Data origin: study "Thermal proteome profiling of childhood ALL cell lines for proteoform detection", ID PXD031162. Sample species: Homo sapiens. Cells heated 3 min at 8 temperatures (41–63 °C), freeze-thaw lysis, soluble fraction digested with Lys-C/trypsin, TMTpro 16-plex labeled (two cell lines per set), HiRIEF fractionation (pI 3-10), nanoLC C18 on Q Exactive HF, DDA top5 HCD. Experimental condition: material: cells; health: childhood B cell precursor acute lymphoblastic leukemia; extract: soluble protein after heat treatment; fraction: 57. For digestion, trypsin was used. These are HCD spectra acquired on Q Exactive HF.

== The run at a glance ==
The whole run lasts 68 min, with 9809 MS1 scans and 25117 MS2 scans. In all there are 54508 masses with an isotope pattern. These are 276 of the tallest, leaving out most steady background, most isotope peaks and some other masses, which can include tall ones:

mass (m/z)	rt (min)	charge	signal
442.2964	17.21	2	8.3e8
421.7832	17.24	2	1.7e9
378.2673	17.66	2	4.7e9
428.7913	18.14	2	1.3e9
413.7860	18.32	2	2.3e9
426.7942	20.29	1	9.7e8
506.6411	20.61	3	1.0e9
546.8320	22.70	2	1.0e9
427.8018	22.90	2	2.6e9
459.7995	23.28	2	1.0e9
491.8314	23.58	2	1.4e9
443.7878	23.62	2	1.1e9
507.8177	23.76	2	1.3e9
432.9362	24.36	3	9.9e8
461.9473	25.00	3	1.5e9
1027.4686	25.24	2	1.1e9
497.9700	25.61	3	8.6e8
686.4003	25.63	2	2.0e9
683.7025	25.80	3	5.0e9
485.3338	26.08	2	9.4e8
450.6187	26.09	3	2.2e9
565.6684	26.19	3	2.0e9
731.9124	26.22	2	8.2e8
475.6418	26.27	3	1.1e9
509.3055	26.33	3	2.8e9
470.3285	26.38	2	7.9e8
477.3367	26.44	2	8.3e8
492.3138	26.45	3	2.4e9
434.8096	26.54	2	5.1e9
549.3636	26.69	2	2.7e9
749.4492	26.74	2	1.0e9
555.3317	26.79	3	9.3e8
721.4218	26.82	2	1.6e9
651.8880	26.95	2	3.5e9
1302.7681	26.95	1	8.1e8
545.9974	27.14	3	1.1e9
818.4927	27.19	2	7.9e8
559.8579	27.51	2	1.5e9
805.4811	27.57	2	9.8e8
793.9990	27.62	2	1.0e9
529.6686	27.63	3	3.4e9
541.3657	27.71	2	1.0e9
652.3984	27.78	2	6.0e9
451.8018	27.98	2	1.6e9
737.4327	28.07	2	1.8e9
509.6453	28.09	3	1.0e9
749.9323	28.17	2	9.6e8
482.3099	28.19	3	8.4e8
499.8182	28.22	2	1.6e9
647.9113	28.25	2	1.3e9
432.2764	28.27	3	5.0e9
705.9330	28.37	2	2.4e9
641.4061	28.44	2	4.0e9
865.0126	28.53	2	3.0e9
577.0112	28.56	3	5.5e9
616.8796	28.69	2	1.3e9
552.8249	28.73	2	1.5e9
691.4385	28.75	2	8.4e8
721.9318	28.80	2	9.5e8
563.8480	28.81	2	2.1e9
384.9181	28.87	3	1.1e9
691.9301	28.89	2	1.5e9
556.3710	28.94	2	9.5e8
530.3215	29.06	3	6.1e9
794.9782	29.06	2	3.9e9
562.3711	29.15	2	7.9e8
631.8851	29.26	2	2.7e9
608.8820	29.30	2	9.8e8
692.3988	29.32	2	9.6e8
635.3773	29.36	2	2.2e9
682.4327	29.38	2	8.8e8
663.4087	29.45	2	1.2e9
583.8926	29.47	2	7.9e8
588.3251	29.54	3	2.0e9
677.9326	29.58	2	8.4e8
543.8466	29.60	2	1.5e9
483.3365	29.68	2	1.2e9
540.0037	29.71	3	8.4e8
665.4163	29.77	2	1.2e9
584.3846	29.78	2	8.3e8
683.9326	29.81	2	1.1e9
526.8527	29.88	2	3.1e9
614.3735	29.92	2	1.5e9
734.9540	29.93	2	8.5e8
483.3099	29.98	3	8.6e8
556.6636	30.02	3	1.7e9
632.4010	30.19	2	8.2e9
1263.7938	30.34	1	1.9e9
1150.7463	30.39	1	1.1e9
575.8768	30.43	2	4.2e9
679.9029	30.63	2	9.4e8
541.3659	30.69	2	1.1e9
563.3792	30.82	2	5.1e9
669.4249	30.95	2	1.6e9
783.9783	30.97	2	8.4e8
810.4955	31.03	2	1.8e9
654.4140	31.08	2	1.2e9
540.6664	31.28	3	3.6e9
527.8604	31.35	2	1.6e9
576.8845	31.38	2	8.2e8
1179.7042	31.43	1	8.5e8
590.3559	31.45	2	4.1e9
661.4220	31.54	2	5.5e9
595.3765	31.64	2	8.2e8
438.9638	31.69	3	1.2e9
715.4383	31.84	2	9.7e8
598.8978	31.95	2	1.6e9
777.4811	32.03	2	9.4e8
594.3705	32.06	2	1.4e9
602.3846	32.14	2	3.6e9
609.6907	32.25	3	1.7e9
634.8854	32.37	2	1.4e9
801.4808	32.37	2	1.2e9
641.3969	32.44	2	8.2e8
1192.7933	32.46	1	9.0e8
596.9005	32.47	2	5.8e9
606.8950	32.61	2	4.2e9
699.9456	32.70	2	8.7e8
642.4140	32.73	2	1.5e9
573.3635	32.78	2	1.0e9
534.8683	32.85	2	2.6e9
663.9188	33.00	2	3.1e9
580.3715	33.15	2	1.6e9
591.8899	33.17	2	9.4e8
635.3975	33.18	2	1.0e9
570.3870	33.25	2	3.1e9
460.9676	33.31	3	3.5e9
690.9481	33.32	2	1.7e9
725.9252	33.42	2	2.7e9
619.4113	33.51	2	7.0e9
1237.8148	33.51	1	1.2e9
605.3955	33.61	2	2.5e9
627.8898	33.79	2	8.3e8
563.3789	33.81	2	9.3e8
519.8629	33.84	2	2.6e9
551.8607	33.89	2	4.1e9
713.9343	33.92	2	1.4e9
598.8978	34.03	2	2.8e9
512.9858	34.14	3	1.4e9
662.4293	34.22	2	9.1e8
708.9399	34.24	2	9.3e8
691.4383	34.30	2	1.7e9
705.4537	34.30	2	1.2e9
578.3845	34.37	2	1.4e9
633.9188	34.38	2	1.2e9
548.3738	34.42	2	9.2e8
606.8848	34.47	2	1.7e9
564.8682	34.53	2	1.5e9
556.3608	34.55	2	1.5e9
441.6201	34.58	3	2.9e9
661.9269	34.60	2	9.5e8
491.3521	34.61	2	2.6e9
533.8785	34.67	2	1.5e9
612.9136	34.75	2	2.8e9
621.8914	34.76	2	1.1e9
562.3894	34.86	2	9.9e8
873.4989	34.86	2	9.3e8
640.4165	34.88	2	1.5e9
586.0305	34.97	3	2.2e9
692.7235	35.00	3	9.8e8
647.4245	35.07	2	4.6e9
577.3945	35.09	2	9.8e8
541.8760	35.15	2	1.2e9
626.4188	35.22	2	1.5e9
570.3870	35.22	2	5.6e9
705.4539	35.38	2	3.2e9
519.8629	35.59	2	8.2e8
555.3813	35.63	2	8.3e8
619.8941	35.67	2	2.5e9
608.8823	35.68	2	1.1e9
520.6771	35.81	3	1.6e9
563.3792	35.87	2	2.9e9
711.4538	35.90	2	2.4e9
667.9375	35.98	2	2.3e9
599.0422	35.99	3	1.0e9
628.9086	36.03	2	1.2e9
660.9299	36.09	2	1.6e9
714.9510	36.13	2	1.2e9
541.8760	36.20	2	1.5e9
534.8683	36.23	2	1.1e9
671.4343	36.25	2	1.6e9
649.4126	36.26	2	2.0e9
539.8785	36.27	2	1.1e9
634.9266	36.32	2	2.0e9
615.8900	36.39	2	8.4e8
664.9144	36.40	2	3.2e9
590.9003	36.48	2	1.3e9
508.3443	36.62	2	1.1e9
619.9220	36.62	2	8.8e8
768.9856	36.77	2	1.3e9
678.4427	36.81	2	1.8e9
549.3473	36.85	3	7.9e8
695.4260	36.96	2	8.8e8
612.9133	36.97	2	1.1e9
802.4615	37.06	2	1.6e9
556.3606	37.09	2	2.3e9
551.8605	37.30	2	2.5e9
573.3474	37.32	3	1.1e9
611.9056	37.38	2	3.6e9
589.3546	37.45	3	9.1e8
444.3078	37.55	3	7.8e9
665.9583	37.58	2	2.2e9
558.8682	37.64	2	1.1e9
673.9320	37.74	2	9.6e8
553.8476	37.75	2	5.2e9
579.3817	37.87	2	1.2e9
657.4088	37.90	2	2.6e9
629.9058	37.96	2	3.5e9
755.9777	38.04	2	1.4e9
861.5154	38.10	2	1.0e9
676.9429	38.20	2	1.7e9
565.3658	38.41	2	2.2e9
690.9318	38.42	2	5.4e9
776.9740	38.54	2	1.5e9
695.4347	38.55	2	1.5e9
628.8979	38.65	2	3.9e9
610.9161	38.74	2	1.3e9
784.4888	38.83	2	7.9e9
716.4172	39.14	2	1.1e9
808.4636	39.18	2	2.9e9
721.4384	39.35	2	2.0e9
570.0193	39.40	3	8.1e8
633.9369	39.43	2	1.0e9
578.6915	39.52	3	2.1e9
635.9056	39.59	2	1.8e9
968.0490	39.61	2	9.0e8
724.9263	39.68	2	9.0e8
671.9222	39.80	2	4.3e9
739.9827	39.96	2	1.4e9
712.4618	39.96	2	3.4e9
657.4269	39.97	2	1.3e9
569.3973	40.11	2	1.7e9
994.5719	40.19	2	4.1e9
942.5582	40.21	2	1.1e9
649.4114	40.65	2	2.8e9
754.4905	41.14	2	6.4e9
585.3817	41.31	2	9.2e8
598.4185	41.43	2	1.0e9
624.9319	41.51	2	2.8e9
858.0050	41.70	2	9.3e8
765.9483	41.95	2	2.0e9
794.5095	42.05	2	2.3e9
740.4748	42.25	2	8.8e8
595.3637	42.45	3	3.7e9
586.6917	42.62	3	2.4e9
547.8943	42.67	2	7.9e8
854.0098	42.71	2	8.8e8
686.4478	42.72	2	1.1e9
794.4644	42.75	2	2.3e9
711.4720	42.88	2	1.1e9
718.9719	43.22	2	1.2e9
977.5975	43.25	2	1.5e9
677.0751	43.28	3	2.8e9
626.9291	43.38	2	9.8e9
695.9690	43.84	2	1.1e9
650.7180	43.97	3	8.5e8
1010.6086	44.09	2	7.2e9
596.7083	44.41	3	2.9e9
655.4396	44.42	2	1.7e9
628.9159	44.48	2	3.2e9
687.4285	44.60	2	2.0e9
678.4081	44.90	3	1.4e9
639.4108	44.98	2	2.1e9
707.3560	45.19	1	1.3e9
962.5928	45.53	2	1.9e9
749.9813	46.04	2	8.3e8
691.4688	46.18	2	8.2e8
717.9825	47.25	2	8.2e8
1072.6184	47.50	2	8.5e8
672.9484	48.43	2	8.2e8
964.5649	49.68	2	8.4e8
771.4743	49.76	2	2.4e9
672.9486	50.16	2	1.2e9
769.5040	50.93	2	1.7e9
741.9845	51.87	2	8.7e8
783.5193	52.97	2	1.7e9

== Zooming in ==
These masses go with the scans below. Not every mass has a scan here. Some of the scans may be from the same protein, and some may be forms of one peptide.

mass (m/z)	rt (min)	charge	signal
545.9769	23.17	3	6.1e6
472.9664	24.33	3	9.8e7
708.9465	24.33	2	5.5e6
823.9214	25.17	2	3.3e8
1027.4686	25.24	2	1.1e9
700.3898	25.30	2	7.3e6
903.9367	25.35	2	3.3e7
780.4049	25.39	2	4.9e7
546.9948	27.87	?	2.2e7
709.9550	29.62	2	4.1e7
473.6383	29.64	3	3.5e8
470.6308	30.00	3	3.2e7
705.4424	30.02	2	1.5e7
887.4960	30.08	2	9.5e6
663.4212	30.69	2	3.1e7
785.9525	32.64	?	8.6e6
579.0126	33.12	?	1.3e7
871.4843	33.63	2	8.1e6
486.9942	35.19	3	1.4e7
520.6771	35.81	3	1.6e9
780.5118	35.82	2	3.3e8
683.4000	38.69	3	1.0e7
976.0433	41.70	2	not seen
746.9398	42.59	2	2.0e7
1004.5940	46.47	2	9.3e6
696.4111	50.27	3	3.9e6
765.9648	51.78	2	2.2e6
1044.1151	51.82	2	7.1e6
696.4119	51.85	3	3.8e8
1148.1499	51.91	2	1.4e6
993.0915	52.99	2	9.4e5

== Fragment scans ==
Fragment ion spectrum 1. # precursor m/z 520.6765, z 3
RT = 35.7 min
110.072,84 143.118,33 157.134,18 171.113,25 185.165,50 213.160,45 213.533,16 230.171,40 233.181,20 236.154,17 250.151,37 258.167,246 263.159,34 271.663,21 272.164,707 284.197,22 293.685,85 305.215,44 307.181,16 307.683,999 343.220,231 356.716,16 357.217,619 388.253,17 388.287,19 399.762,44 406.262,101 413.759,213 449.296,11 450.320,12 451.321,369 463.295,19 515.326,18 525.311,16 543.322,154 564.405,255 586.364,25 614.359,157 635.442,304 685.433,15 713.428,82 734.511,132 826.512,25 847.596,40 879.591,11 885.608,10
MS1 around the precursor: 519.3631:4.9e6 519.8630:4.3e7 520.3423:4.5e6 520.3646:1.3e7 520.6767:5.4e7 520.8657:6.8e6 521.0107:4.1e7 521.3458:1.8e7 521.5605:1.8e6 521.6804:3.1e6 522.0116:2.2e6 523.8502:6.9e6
Marked peaks: y(1) = 451.321, y(2) = 564.405, y(3) = 635.442, y(4) = 734.511, y(5) = 847.596, b(1) = 406.262, b(2) = 543.322, b(2)++ = 272.164, b(3) = 614.359, b(3)++ = 307.683, b(4) = 713.428, b(4)++ = 357.217, b(5) = 826.512, b(5)++ = 413.759, b(6)++ = 463.295, b(2)-H2O = 525.311, b(2)-H2O++ = 263.159, a(2) = 515.326, a(3) = 586.364, a(4) = 685.433, int. AV-CO = 143.118, int. AV = 171.113, int. VL-CO = 185.165, int. VL = 213.160, int. AVL = 284.197, immonium H = 110.072, cleaved tag = 305.215
Best match: (tmtpro)-THAVLVALK(tmtpro), probability 0.99
Protein: Proteasome subunit alpha type-1 (PSMA1, P25786)

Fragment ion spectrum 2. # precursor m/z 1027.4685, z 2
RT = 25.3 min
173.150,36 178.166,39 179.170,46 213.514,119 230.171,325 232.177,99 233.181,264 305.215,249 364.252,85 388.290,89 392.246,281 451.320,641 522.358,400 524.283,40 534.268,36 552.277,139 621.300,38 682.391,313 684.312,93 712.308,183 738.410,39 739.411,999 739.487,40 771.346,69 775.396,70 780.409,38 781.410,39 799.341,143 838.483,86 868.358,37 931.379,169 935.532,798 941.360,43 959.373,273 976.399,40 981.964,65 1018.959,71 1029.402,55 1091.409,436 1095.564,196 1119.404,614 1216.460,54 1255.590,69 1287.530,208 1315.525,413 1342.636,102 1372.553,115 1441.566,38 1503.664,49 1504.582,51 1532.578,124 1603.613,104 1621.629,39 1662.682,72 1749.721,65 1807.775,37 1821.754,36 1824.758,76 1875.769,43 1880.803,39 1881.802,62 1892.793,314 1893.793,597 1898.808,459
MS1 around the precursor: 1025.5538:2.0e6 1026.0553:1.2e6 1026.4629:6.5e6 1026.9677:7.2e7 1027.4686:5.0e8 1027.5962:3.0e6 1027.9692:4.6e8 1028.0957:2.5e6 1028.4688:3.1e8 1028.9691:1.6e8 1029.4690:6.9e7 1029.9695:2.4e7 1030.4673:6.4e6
Marked peaks: y(1) = 451.320, y(2) = 522.358, y(3) = 682.391, y(4) = 739.411, y(5) = 838.483, y(6) = 935.532, y(7) = 1095.564, y(8) = 1255.590, y(9) = 1342.636, y(11) = 1662.682, b(1) = 392.246, b(2) = 552.277, b(3) = 712.308, b(4) = 799.341, b(5) = 959.373, b(6) = 1119.404, b(7) = 1216.460, b(8) = 1315.525, b(9) = 1372.553, b(10) = 1532.578, b(11) = 1603.613, b(2)-H2O = 534.268, b(5)-H2O = 941.360, a(1) = 364.252, a(2) = 524.283, a(3) = 684.312, a(4) = 771.346, a(5) = 931.379, a(6) = 1091.409, a(8) = 1287.530, a(10) = 1504.582, precursor-NH3++ = 1018.959, cleaved tag = 305.215
Best match: (tmtpro)-SC(cam)C(cam)SC(cam)C(cam)PVGC(cam)AK(tmtpro), probability 0.99
Protein: Metallothionein-2 (MT2A, P02795) (or a close relative)

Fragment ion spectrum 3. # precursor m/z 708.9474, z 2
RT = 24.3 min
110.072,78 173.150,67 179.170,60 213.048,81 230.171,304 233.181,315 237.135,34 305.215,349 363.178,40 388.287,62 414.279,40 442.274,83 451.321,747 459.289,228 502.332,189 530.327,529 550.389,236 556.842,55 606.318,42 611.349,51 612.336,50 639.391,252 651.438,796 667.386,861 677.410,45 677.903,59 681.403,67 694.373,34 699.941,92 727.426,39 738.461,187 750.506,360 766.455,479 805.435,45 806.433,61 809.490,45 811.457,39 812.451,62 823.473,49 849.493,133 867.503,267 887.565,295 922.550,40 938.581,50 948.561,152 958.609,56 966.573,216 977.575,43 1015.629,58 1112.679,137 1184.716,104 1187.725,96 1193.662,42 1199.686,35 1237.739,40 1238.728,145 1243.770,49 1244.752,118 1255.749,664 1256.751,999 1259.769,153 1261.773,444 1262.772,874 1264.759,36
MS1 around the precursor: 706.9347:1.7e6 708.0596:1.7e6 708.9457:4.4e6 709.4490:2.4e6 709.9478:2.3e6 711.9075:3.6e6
Marked peaks: y(1) = 451.321, y(2) = 550.389, y(3) = 651.438, y(4) = 750.506, y(5) = 887.565, y(6) = 958.609, y(7) = 1015.629, b(2) = 459.289, b(3) = 530.327, b(4) = 667.386, b(5) = 766.455, b(6) = 867.503, b(7) = 966.573, b(6)-H2O = 849.493, b(7)-H2O = 948.561, a(3) = 502.332, a(4) = 639.391, a(5) = 738.461, a(7) = 938.581, precursor-H2O++ = 699.941, int. HV = 237.135, immonium H = 110.072, cleaved tag = 305.215
Best match: (tmtpro)-PGAHVTVK(tmtpro), probability 0.99
Protein: Heterogeneous nuclear ribonucleoproteins A2/B1 (HNRNPA2B1, P22626)

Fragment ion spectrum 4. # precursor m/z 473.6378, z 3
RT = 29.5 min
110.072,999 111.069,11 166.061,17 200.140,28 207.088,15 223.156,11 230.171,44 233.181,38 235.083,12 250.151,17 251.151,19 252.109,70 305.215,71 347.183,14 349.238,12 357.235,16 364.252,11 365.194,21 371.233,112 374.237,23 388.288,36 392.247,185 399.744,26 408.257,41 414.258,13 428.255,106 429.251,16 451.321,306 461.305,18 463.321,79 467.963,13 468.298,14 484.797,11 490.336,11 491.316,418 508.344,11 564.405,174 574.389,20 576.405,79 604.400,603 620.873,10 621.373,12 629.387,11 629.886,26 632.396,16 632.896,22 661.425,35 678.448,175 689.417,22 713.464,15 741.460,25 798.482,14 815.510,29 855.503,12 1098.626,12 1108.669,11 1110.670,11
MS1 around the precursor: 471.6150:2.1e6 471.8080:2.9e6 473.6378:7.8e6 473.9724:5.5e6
Marked peaks: y(1) = 451.321, y(2) = 564.405, y(3) = 678.448, y(4) = 815.510, y(4)++ = 408.257, b(1) = 392.247, b(2) = 491.316, b(3) = 604.400, b(4) = 741.460, b(4)++ = 371.233, b(5) = 855.503, b(5)++ = 428.255, b(6)++ = 484.797, y(3)-NH3 = 661.425, y(4)-NH3 = 798.482, y(4)-NH3++ = 399.744, a(1) = 364.252, a(2) = 463.321, a(3) = 576.405, a(4) = 713.464, precursor-NH3+++ = 467.963, int. LH-CO = 223.156, int. LH = 251.151, int. HN = 252.109, int. LHN = 365.194, immonium H = 110.072, cleaved tag = 305.215, precursor-NH3+++ isotope = 468.298
Best match: (tmtpro)-SVLHNLK(tmtpro), probability 0.99
Protein: Myosin-9 (MYH9, P35579) (or a close relative)

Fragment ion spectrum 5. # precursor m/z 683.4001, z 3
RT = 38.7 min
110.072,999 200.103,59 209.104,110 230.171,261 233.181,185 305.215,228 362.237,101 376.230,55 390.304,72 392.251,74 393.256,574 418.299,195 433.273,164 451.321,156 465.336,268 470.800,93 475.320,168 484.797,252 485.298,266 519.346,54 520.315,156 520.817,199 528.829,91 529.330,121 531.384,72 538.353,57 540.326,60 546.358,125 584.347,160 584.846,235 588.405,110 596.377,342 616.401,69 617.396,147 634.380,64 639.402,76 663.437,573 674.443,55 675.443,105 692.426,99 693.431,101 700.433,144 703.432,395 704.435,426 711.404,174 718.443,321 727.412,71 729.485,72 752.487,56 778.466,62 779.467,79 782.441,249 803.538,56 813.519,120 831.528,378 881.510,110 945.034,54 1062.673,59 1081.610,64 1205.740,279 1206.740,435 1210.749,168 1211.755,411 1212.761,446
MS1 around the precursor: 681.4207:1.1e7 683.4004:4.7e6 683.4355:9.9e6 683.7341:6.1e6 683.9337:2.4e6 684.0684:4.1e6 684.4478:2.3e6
Marked peaks: -
Best match: no reliable match

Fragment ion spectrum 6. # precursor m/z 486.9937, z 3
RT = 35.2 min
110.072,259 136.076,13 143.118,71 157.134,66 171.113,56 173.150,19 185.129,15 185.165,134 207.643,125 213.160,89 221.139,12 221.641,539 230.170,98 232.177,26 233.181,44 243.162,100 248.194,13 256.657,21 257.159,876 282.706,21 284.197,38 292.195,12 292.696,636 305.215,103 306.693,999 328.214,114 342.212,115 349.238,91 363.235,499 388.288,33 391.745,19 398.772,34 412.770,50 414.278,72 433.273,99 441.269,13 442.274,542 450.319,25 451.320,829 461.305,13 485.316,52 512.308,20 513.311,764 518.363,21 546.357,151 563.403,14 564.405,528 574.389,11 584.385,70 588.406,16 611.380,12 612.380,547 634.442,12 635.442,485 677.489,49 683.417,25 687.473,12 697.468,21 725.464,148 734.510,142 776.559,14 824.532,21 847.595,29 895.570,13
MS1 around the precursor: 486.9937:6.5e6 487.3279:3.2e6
Compared with scan 1, this peptide measures about 101.05 Da lighter. Recurring here: scan 1's y(1), y(2), y(3), y(4) and y(5). Shifted by that mass, divided by the ion's charge: that scan's b(2) to 442.274 (b(1) here), b(2)++ to 221.641 (b(1)++ here), b(3) to 513.311 (b(2) here), b(3)++ to 257.159 (b(2)++ here), b(4) to 612.380 (b(3) here).
Marked peaks: y(1) = 451.320, y(2) = 564.405, y(2)++ = 282.706, y(3) = 635.442, y(4) = 734.510, y(5) = 847.595, b(1) = 442.274, b(1)++ = 221.641, b(2) = 513.311, b(2)++ = 257.159, b(3) = 612.380, b(3)++ = 306.693, b(4) = 725.464, b(4)++ = 363.235, b(5) = 824.532, b(5)++ = 412.770, b(6) = 895.570, a(1) = 414.278, a(2) = 485.316, a(3) = 584.385, a(4) = 697.468, int. AV-CO = 143.118, int. AL-CO = 157.134, int. AV = 171.113, int. AL = 185.129, int. VL-CO = 185.165, int. VL = 213.160, int. AVL = 284.197, immonium H = 110.072, cleaved tag = 305.215
Best match: (tmtpro)-HAVLVALK(tmtpro), probability 0.99
Protein: Proteasome subunit alpha type-1 (PSMA1, P25786)

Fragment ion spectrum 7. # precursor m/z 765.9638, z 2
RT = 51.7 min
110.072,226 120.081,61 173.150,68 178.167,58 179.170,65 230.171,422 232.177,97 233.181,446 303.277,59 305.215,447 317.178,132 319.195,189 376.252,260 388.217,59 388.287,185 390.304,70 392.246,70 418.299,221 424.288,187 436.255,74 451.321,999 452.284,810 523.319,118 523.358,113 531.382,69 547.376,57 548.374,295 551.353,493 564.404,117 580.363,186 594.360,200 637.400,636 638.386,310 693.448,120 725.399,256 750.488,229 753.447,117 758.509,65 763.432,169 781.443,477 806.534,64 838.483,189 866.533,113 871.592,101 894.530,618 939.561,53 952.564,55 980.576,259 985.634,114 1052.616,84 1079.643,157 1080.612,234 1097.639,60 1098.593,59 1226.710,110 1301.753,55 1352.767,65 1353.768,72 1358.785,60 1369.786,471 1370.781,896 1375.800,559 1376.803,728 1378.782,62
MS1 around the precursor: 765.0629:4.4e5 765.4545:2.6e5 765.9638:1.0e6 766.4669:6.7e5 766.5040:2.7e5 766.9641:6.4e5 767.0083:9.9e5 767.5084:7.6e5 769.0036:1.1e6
Marked peaks: y(1) = 451.321, y(2) = 637.400, y(3) = 750.488, y(5) = 980.576, y(6) = 1079.643, b(1) = 452.284, b(2) = 551.353, b(3) = 638.386, b(4) = 781.443, b(5) = 894.530, b(6) = 1080.612, b(4)-H2O = 763.432, a(1) = 424.288, a(2) = 523.358, a(4) = 753.447, a(5) = 866.533, a(6) = 1052.616, immonium F = 120.081, cleaved tag = 305.215
Best match: (tmtpro)-FVSE(me)LWK(tmtpro), probability 0.90
Protein: Myosin-9 (MYH9, P35579)

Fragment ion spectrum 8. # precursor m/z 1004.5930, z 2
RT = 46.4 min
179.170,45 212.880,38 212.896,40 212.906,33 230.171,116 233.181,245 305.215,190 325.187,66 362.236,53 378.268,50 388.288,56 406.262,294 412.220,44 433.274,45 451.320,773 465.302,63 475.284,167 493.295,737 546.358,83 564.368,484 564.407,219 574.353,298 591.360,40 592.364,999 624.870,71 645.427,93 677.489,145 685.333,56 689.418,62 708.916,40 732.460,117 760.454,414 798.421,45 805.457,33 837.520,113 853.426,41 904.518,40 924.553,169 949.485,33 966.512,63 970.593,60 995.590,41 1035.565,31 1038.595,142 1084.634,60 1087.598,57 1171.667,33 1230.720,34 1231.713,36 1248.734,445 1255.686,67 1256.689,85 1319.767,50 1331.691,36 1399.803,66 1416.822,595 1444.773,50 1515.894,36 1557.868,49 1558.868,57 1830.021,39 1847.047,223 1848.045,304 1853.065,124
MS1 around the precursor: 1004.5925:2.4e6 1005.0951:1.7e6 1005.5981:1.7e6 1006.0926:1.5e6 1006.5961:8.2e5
Marked peaks: y(1) = 451.320, y(2) = 564.407, y(3) = 677.489, y(4) = 837.520, y(5) = 924.553, y(6) = 1038.595, y(8) = 1248.734, y(8)++ = 624.870, y(9) = 1319.767, y(10) = 1416.822, y(10)++ = 708.916, y(11) = 1515.894, b(1) = 406.262, b(2) = 493.295, b(3) = 592.364, b(4) = 689.418, b(5) = 760.454, b(7) = 970.593, b(8) = 1084.634, b(9) = 1171.667, b(10) = 1331.691, b(11) = 1444.773, b(12) = 1557.868, y(8)-H2O = 1230.720, y(8)-NH3 = 1231.713, y(10)-NH3 = 1399.803, b(2)-H2O = 475.284, b(3)-H2O = 574.353, a(1) = 378.268, a(2) = 465.302, a(3) = 564.368, a(5) = 732.460, precursor-H2O++ = 995.590, int. PLN = 325.187, int. PLNS = 412.220, int. PLNSC(cam)L = 685.333, cleaved tag = 305.215, b(12) isotope = 1558.868
Best match: (tmtpro)-TSVPAPLNSC(cam)LLK(tmtpro), probability 0.99
Protein: General transcription factor 3C polypeptide 4 (GTF3C4, Q9UKN8)

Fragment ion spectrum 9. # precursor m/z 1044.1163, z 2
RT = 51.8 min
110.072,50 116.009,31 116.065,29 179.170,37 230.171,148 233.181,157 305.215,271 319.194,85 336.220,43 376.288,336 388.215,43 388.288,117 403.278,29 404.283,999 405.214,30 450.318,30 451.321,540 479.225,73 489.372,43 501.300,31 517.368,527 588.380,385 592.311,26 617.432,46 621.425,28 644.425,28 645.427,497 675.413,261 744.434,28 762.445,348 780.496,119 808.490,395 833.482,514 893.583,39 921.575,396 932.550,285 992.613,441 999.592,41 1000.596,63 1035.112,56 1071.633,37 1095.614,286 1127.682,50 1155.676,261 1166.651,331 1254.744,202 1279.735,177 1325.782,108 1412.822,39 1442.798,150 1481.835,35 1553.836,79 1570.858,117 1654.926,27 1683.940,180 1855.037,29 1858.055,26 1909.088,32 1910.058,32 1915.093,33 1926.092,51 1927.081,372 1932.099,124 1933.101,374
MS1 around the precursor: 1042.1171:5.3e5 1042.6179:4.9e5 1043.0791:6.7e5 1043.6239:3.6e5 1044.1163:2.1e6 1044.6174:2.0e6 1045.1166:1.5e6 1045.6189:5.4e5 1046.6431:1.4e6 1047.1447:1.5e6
Marked peaks: y(1) = 451.321, y(2) = 588.380, y(3) = 675.413, y(4) = 762.445, y(5) = 833.482, y(6) = 932.550, y(7) = 1095.614, y(8) = 1166.651, y(9) = 1279.735, y(10) = 1442.798, y(11) = 1570.858, y(12) = 1683.940, b(1) = 404.283, b(2) = 517.368, b(3) = 645.427, b(4) = 808.490, b(5) = 921.575, b(6) = 992.613, b(7) = 1155.676, b(8) = 1254.744, b(9) = 1325.782, b(10) = 1412.822, y(4)-H2O = 744.434, y(11)-NH3 = 1553.836, b(11)-H2O = 1481.835, a(1) = 376.288, a(2) = 489.372, a(3) = 617.432, a(4) = 780.496, a(5) = 893.583, a(7) = 1127.682, precursor-H2O++ = 1035.112, int. IQY = 405.214, immonium H = 110.072, cleaved tag = 305.215
Best match: (tmtpro)-VIQYLAYVASSHK(tmtpro), probability 0.99
Protein: Myosin-9 (MYH9, P35579)

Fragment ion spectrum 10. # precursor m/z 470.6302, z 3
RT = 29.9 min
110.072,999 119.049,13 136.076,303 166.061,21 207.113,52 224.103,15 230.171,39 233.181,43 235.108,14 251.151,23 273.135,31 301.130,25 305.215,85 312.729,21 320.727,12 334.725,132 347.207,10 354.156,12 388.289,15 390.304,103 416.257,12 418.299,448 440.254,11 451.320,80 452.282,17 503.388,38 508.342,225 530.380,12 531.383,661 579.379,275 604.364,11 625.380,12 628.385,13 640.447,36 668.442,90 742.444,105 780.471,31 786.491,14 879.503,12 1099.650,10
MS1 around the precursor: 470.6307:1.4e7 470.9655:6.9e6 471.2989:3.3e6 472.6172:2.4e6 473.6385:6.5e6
Marked peaks: y(1) = 451.320, y(2) = 508.342, y(3) = 579.379, y(4) = 742.444, y(5) = 879.503, y(5)++ = 440.254, b(1) = 418.299, b(2) = 531.383, b(3) = 668.442, b(3)++ = 334.725, b(4)++ = 416.257, a(1) = 390.304, a(2) = 503.388, a(3) = 640.447, int. YA-CO = 207.113, int. YA = 235.108, int. IH = 251.151, int. HY-CO = 273.135, int. HY = 301.130, immonium H = 110.072, immonium Y = 136.076, cleaved tag = 305.215
Best match: (tmtpro)-IIHYAGK(tmtpro), probability 0.99
Protein: Myosin-9 (MYH9, P35579) (or a close relative)

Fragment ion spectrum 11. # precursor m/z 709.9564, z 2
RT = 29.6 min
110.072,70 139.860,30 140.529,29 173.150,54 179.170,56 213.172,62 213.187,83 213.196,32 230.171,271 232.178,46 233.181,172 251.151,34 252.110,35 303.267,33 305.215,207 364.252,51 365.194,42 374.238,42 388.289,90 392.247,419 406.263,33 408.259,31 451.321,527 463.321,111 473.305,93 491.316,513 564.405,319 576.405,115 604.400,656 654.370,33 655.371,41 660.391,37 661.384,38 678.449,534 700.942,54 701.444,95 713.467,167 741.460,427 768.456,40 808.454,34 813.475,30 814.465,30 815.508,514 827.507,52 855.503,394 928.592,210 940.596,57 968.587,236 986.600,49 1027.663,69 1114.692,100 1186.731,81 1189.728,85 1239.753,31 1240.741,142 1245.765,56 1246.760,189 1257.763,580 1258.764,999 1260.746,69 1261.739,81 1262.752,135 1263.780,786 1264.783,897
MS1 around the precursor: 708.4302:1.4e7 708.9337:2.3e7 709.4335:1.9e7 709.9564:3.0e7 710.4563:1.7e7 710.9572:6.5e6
The same neutral mass as scan 4, at another charge and at about the same time. Shared peaks include scan 4's b(3), b(4), b(5), y(1), y(2), y(3), y(4) and y(4)++.
Marked peaks: y(1) = 451.321, y(2) = 564.405, y(3) = 678.449, y(4) = 815.508, y(4)++ = 408.259, y(5) = 928.592, y(6) = 1027.663, b(1) = 392.247, b(2) = 491.316, b(3) = 604.400, b(4) = 741.460, b(5) = 855.503, b(6) = 968.587, b(2)-H2O = 473.305, a(1) = 364.252, a(2) = 463.321, a(3) = 576.405, a(4) = 713.467, a(5) = 827.507, a(6) = 940.596, precursor-H2O++ = 700.942, precursor-NH3++ = 701.444, int. LH = 251.151, int. HN = 252.110, int. LHN = 365.194, immonium H = 110.072, cleaved tag = 305.215
Best match: (tmtpro)-SVLHNLK(tmtpro), probability 0.99
Protein: Myosin-9 (MYH9, P35579) (or a close relative)

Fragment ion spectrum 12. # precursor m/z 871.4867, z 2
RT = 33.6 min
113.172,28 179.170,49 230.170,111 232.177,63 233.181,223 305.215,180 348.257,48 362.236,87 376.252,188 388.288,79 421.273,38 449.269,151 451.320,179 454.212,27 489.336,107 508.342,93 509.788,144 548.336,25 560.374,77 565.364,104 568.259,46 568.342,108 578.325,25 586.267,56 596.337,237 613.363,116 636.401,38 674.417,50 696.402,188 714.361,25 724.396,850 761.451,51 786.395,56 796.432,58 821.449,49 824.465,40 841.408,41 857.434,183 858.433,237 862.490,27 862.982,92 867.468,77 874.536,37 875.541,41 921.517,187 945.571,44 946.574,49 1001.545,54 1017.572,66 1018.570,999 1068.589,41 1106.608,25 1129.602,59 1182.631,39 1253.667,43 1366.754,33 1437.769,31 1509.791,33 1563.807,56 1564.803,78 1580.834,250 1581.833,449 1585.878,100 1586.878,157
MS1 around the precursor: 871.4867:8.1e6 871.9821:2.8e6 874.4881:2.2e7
Marked peaks: y(1) = 451.320, y(2) = 565.364, y(4) = 824.465, y(5) = 921.517, y(6) = 1018.570, y(6)++ = 509.788, b(1) = 362.236, b(2) = 449.269, b(3) = 596.337, b(4) = 724.396, b(5) = 821.449, b(7) = 1017.572, y(2)-NH3 = 548.336, y(6)-NH3 = 1001.545, y(7)-NH3 = 1129.602, b(3)-H2O = 578.325, a(2) = 421.273, a(3) = 568.342, a(4) = 696.402, int. PPVC(cam) = 454.212, int. PPVC(cam)N = 568.259, cleaved tag = 305.215
Best match: (tmtpro)-GSFQPPVC(cam)NK(tmtpro), probability 0.99
Protein: 3-hydroxyanthranilate 3,4-dioxygenase (HAAO, P46952)

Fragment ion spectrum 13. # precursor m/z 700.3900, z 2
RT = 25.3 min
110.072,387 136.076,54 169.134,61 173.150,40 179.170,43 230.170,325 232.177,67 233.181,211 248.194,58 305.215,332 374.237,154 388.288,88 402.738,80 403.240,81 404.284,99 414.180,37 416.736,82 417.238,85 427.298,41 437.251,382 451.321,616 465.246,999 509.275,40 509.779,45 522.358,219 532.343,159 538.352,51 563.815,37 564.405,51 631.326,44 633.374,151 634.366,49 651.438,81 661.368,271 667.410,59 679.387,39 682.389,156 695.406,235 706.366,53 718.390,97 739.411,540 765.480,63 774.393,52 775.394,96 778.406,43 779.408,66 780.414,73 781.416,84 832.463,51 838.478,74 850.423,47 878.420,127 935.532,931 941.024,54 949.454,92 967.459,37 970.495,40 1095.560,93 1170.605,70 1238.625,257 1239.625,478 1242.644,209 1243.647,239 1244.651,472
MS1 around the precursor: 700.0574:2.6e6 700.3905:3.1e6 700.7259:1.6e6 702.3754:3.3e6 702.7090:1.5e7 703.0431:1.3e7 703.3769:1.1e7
Relative to scan 2, this peptide measures about 654.16 Da lighter. Recurring here: scan 2's y(1), y(2), y(3), y(4), y(5) and y(6). Moved by the same mass: that scan's b(6) to 465.246 (b(1) here), b(8) to 661.368 (b(3) here), b(9) to 718.390 (b(4) here), b(10) to 878.420 (b(5) here), b(11) to 949.454 (b(6) here).
Marked peaks: y(1) = 451.321, y(2) = 522.358, y(3) = 682.389, y(4) = 739.411, y(5) = 838.478, y(6) = 935.532, b(1) = 465.246, b(3) = 661.368, b(4) = 718.390, b(5) = 878.420, b(6) = 949.454, a(1) = 437.251, a(3) = 633.374, a(5) = 850.423, int. PVGC(cam) = 414.180, cleaved tag = 305.215
Best match: (tmtpro)-C(cam)PVGC(cam)AK(tmtpro), probability 0.99
Protein: Metallothionein-2 (MT2A, P02795) (or a close relative)

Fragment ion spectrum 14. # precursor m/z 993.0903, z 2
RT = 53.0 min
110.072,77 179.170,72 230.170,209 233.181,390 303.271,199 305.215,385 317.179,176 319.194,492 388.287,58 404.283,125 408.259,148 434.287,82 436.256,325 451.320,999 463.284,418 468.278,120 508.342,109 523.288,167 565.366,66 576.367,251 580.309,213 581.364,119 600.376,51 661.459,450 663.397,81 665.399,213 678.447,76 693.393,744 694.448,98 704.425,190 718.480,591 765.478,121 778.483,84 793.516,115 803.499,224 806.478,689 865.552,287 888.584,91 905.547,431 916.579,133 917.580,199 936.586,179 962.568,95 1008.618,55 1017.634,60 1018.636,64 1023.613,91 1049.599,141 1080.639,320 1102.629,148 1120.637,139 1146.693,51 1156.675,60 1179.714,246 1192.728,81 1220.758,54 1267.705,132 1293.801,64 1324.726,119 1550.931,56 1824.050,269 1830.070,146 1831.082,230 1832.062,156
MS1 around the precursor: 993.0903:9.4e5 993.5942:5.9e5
Marked peaks: y(1) = 451.320, y(3) = 661.459, y(4) = 718.480, y(5) = 865.552, y(6) = 936.586, y(7) = 1023.613, y(8) = 1080.639, y(9) = 1179.714, b(1) = 436.256, b(2) = 523.288, b(3) = 580.309, b(4) = 693.393, b(5) = 806.478, b(6) = 905.547, b(7) = 962.568, b(8) = 1049.599, b(9) = 1120.637, b(10) = 1267.705, b(11) = 1324.726, b(9)-H2O = 1102.629, a(1) = 408.259, a(4) = 665.399, a(5) = 778.483, cleaved tag = 305.215
Best match: (tmtpro)-MSGLIVGSAFGPIK(tmtpro), probability 0.99
Protein: General transcription factor 3C polypeptide 4 (GTF3C4, Q9UKN8)

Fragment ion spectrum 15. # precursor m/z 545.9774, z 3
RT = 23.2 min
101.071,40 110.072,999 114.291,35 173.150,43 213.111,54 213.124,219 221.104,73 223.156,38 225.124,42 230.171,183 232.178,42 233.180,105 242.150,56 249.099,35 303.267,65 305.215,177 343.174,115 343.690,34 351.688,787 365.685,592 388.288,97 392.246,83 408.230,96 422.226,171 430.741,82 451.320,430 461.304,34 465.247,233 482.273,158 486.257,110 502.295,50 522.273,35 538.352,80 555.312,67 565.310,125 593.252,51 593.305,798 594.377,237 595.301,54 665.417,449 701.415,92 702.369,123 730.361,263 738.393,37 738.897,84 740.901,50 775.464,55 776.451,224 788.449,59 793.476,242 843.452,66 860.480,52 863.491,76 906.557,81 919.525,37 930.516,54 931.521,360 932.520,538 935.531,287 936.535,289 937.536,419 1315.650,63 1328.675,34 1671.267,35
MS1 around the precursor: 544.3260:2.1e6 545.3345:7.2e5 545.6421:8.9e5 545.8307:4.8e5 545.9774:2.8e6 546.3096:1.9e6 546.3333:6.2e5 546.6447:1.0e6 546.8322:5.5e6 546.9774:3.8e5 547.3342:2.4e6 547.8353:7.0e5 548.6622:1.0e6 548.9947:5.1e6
Marked peaks: y(1) = 451.320, y(2) = 594.377, y(3) = 665.417, y(4) = 793.476, y(5) = 906.557, b(1) = 465.247, b(2) = 593.305, b(3) = 730.361, b(3)++ = 365.685, b(4) = 843.452, b(4)++ = 422.226, b(5)++ = 486.257, y(4)-H2O = 775.464, y(4)-NH3 = 776.451, a(2) = 565.310, a(3) = 702.369, int. LQ = 242.150, immonium Q = 101.071, immonium H = 110.072, cleaved tag = 305.215
Best match: (tmtpro)-C(cam)QHLQAE(me)K(tmtpro), probability 0.90
Protein: Myosin-9 (MYH9, P35579)

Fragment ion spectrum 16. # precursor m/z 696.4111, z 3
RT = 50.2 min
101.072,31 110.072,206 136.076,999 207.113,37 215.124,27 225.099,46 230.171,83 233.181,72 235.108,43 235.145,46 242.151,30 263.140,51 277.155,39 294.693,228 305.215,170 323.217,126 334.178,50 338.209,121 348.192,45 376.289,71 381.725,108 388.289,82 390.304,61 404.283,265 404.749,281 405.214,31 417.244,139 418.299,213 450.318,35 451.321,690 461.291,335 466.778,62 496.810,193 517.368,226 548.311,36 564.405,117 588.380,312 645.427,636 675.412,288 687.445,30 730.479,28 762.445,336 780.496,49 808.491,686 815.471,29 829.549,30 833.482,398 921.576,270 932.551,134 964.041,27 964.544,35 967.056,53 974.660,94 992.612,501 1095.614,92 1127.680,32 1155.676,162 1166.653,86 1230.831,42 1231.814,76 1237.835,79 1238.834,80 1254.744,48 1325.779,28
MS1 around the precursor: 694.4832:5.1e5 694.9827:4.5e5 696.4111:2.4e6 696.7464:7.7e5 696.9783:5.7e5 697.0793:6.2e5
Same neutral mass as scan 9, in a different charge state, but 2 min earlier. Recurring here: that scan's y(1), y(2), y(3), y(4), y(5), y(6), y(7) and y(8).
Marked peaks: y(1) = 451.321, y(2) = 588.380, y(2)++ = 294.693, y(3) = 675.412, y(3)++ = 338.209, y(4) = 762.445, y(4)++ = 381.725, y(5) = 833.482, y(5)++ = 417.244, y(6) = 932.551, y(6)++ = 466.778, y(7) = 1095.614, y(7)++ = 548.311, y(8) = 1166.653, b(1) = 404.283, b(2) = 517.368, b(3) = 645.427, b(4) = 808.491, b(5) = 921.576, b(6) = 992.612, b(7) = 1155.676, b(8) = 1254.744, b(9) = 1325.779, y(5)-H2O = 815.471, a(1) = 376.289, a(4) = 780.496, a(7) = 1127.680, int. AY-CO = 207.113, int. SH = 225.099, int. AY = 235.108, int. YV-CO = 235.145, int. IQ = 242.151, int. YV = 263.140, int. YL = 277.155, int. AYV = 334.178, int. YLA = 348.192, int. IQY = 405.214, immonium Q = 101.072, immonium H = 110.072, immonium Y = 136.076, cleaved tag = 305.215
Best match: (tmtpro)-VIQYLAYVASSHK(tmtpro), probability 0.99
Protein: Myosin-9 (MYH9, P35579)

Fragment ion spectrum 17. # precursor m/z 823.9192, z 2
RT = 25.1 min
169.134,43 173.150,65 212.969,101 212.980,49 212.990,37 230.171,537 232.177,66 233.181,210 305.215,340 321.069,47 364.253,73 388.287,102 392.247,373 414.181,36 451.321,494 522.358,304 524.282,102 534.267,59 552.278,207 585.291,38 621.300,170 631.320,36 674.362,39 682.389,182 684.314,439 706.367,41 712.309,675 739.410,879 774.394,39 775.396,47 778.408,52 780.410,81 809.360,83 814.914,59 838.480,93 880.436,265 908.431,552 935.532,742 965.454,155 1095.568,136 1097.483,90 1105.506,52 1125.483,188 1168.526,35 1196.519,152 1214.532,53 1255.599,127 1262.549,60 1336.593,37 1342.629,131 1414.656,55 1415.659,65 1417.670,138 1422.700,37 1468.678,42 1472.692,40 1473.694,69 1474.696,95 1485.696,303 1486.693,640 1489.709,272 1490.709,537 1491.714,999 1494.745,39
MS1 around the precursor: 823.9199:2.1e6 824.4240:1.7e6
Against scan 13, this peptide measures about 247.06 Da heavier. Shared peaks include that scan's y(1), y(2), y(3), y(4), y(5) and y(6). Shifted by that mass: that scan's b(1) to 712.309 (b(3) here), b(3) to 908.431 (b(5) here), b(4) to 965.454 (b(6) here), b(5) to 1125.483 (b(7) here), b(6) to 1196.519 (b(8) here).
Marked peaks: y(1) = 451.321, y(2) = 522.358, y(3) = 682.389, y(4) = 739.410, y(5) = 838.480, y(6) = 935.532, y(7) = 1095.568, y(8) = 1255.599, b(1) = 392.247, b(2) = 552.278, b(3) = 712.309, b(4) = 809.360, b(5) = 908.431, b(6) = 965.454, b(7) = 1125.483, b(8) = 1196.519, b(2)-H2O = 534.267, a(1) = 364.253, a(2) = 524.282, a(3) = 684.314, a(5) = 880.436, a(7) = 1097.483, a(8) = 1168.526, precursor-H2O++ = 814.914, int. C(cam)C(cam) = 321.069, int. C(cam)PVG = 414.181, cleaved tag = 305.215
Best match: (tmtpro)-SC(cam)C(cam)PVGC(cam)AK(tmtpro), probability 0.99
Protein: Metallothionein-2 (MT2A, P02795) (or a close relative)

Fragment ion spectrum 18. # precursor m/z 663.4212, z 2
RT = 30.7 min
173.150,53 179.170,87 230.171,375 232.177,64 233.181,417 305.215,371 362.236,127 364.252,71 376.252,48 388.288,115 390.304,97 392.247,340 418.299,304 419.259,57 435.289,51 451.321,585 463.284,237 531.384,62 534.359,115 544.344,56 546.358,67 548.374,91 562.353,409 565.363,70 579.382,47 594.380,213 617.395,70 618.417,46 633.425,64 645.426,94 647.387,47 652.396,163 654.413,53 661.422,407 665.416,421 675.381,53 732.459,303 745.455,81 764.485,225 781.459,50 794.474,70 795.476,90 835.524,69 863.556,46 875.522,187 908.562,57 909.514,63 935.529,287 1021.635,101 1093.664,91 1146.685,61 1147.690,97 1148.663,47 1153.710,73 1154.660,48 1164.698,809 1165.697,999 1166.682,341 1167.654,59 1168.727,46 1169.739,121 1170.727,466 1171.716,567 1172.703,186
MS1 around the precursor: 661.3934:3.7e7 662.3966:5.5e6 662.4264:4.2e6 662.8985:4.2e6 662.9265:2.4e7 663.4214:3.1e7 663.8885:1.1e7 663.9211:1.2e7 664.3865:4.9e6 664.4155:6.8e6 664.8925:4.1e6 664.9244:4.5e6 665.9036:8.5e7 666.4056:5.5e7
Marked peaks: -
Best match: unknown

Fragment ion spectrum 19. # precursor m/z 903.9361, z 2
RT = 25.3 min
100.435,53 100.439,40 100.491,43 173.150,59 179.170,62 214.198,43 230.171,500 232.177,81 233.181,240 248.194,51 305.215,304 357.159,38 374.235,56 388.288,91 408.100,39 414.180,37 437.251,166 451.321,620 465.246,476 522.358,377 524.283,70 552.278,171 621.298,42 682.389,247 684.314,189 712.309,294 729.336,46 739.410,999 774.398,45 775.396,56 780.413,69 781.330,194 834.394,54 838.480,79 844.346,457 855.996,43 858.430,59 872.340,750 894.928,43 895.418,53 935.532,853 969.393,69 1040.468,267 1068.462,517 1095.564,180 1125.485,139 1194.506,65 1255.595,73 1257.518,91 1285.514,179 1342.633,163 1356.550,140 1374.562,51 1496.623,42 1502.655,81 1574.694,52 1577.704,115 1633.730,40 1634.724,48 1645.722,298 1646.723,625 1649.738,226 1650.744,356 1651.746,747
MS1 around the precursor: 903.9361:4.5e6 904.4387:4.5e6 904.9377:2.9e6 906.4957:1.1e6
Compared with scan 17, the neutral mass is about 160.03 Da heavier. The peaks in common include that scan's y(1), y(2), y(3), y(4), y(5), y(6), y(7) and y(8). Shifted by that mass: that scan's b(1) to 552.278 (b(2) here), b(2) to 712.309 (b(3) here), b(3) to 872.340 (b(4) here), b(4) to 969.393 (b(5) here), b(5) to 1068.462 (b(6) here).
Marked peaks: y(1) = 451.321, y(2) = 522.358, y(3) = 682.389, y(4) = 739.410, y(5) = 838.480, y(6) = 935.532, y(7) = 1095.564, y(8) = 1255.595, y(9) = 1342.633, b(1) = 465.246, b(2) = 552.278, b(3) = 712.309, b(4) = 872.340, b(5) = 969.393, b(6) = 1068.462, b(7) = 1125.485, b(8) = 1285.514, b(9) = 1356.550, a(1) = 437.251, a(2) = 524.283, a(3) = 684.314, a(4) = 844.346, a(6) = 1040.468, a(8) = 1257.518, precursor-H2O++ = 894.928, precursor-NH3++ = 895.418, int. C(cam)PV = 357.159, int. SC(cam)C(cam) = 408.100, int. C(cam)PVG = 414.180, cleaved tag = 305.215
Best match: (tmtpro)-C(cam)SC(cam)C(cam)PVGC(cam)AK(tmtpro), probability 0.99
Protein: Metallothionein-2 (MT2A, P02795) (or a close relative)

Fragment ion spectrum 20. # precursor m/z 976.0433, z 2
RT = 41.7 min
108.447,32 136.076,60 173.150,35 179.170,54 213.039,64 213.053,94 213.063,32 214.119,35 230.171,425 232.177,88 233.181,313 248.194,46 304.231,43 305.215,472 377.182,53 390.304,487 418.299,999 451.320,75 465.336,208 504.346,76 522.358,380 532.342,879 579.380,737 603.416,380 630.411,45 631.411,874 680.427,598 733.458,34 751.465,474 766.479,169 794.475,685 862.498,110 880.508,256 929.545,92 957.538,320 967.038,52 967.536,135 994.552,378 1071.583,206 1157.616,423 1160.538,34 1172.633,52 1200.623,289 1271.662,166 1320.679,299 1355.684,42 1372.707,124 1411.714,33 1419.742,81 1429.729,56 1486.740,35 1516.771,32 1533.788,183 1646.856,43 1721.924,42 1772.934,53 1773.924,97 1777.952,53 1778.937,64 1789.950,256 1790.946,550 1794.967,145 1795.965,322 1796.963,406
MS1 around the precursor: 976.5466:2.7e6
Marked peaks: -
Best match: unassigned

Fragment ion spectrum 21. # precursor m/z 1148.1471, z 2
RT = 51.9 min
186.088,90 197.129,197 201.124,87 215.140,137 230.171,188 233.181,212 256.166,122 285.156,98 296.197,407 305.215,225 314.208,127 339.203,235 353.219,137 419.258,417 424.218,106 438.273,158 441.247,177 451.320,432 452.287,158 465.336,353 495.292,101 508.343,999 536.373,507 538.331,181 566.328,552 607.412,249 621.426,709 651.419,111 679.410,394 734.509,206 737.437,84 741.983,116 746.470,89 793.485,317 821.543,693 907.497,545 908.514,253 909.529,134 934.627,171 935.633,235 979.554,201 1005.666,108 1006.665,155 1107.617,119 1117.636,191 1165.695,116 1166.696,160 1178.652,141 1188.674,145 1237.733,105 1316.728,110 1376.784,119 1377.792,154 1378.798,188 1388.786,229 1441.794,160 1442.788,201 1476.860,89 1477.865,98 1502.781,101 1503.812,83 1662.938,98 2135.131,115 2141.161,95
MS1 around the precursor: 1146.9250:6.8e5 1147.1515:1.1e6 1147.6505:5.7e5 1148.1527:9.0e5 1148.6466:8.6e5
Marked peaks: -
Best match: unknown

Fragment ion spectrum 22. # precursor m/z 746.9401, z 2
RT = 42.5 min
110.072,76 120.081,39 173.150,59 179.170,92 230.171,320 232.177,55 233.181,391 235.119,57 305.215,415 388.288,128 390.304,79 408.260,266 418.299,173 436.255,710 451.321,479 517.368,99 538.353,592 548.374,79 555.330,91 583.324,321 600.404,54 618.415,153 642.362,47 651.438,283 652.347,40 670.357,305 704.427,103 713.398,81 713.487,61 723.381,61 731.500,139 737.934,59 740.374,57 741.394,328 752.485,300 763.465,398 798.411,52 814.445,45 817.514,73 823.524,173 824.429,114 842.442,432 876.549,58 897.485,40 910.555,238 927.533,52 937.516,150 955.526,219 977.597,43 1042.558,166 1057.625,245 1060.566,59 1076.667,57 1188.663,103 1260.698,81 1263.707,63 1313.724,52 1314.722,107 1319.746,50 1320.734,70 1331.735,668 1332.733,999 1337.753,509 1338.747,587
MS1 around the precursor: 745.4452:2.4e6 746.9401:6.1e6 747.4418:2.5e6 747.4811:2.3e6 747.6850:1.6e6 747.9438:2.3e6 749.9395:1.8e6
Marked peaks: -
Best match: no reliable match

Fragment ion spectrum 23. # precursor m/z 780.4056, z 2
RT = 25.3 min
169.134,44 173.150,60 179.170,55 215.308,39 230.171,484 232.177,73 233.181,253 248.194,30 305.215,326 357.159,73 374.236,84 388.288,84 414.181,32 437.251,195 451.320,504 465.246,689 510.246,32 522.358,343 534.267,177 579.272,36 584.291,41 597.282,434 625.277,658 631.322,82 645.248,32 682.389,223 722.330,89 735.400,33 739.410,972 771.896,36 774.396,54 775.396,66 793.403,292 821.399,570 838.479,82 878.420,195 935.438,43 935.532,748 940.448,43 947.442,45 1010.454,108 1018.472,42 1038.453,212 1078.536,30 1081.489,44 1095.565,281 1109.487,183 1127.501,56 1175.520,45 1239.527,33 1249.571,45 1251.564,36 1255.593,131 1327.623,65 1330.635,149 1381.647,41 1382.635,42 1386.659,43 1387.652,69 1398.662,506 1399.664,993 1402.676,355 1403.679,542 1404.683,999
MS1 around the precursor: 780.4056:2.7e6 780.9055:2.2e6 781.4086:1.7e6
Against scan 17, the neutral mass is about 87.03 Da lighter. The peaks in common include that scan's y(1), y(2), y(3), y(4), y(5), y(6) and y(7). Shifted by that mass: that scan's b(2) to 465.246 (b(1) here), b(3) to 625.277 (b(2) here), b(4) to 722.330 (b(3) here), b(5) to 821.399 (b(4) here), b(6) to 878.420 (b(5) here).
Marked peaks: y(1) = 451.320, y(2) = 522.358, y(3) = 682.389, y(4) = 739.410, y(5) = 838.479, y(6) = 935.532, y(7) = 1095.565, b(1) = 465.246, b(2) = 625.277, b(3) = 722.330, b(4) = 821.399, b(5) = 878.420, b(6) = 1038.453, b(7) = 1109.487, y(7)-NH3 = 1078.536, a(1) = 437.251, a(2) = 597.282, a(4) = 793.403, a(6) = 1010.454, a(7) = 1081.489, precursor-NH3++ = 771.896, int. C(cam)PV = 357.159, int. C(cam)PVG = 414.181, cleaved tag = 305.215
Best match: (tmtpro)-C(cam)C(cam)PVGC(cam)AK(tmtpro), probability 0.99
Protein: Metallothionein-2 (MT2A, P02795) (or a close relative)

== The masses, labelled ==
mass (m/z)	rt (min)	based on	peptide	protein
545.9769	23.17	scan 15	(tmtpro)-C(cam)QHLQAE(me)K(tmtpro)	MYH9
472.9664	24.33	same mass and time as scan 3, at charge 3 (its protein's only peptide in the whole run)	(tmtpro)-PGAHVTVK(tmtpro)	HNRNPA2B1 (rests on one peptide)
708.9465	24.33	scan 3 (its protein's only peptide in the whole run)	(tmtpro)-PGAHVTVK(tmtpro)	HNRNPA2B1 (rests on one peptide)
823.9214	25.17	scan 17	(tmtpro)-SC(cam)C(cam)PVGC(cam)AK(tmtpro)	MT2A (or a close relative)
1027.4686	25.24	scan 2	(tmtpro)-SC(cam)C(cam)SC(cam)C(cam)PVGC(cam)AK(tmtpro)	MT2A (or a close relative)
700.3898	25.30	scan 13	(tmtpro)-C(cam)PVGC(cam)AK(tmtpro)	MT2A (or a close relative)
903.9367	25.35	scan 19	(tmtpro)-C(cam)SC(cam)C(cam)PVGC(cam)AK(tmtpro)	MT2A (or a close relative)
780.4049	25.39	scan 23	(tmtpro)-C(cam)C(cam)PVGC(cam)AK(tmtpro)	MT2A (or a close relative)
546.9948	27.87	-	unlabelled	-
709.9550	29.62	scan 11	(tmtpro)-SVLHNLK(tmtpro)	MYH9 (or a close relative)
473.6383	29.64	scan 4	(tmtpro)-SVLHNLK(tmtpro)	MYH9 (or a close relative)
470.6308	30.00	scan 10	(tmtpro)-IIHYAGK(tmtpro)	MYH9 (or a close relative)
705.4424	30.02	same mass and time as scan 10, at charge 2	(tmtpro)-IIHYAGK(tmtpro)	MYH9 (or a close relative)
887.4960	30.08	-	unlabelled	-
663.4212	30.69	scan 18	unlabelled	-
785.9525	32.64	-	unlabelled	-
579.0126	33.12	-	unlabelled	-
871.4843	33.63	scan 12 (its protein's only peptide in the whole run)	(tmtpro)-GSFQPPVC(cam)NK(tmtpro)	HAAO (rests on one peptide)
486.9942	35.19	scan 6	(tmtpro)-HAVLVALK(tmtpro)	PSMA1
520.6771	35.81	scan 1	(tmtpro)-THAVLVALK(tmtpro)	PSMA1
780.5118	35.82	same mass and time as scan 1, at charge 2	(tmtpro)-THAVLVALK(tmtpro)	PSMA1
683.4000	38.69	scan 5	unlabelled	-
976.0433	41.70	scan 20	unlabelled	-
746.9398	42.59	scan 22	unlabelled	-
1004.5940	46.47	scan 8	(tmtpro)-TSVPAPLNSC(cam)LLK(tmtpro)	GTF3C4
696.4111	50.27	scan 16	(tmtpro)-VIQYLAYVASSHK(tmtpro)	MYH9
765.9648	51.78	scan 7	(tmtpro)-FVSE(me)LWK(tmtpro)	MYH9
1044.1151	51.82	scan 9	(tmtpro)-VIQYLAYVASSHK(tmtpro)	MYH9
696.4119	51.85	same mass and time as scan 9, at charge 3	(tmtpro)-VIQYLAYVASSHK(tmtpro)	MYH9
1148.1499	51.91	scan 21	unlabelled	-
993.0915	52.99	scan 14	(tmtpro)-MSGLIVGSAFGPIK(tmtpro)	GTF3C4

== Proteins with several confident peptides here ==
- Scans 1 and 6: 2 peptides of Proteasome subunit alpha type-1 (PSMA1, P25786). These scans cover residues 42-50 of its 263 residues.
- Scans 2, 13, 17, 19 and 23: 5 peptides of Metallothionein-2 (MT2A, P02795). These scans cover residues 32-43 of its 61 residues. Each could also come from a close relative.
- Scans 4, 7, 9, 10, 11, 15 and 16: 5 peptides of Myosin-9 (MYH9, P35579). These scans cover residues 96-102, 187-199, 570-576, 607-613 and 931-938 of its 1960 residues. 2 of the peptides could also come from a close relative.
- Scans 8 and 14: 2 peptides of General transcription factor 3C polypeptide 4 (GTF3C4, Q9UKN8). These scans cover residues 107-119 and 328-341 of its 822 residues.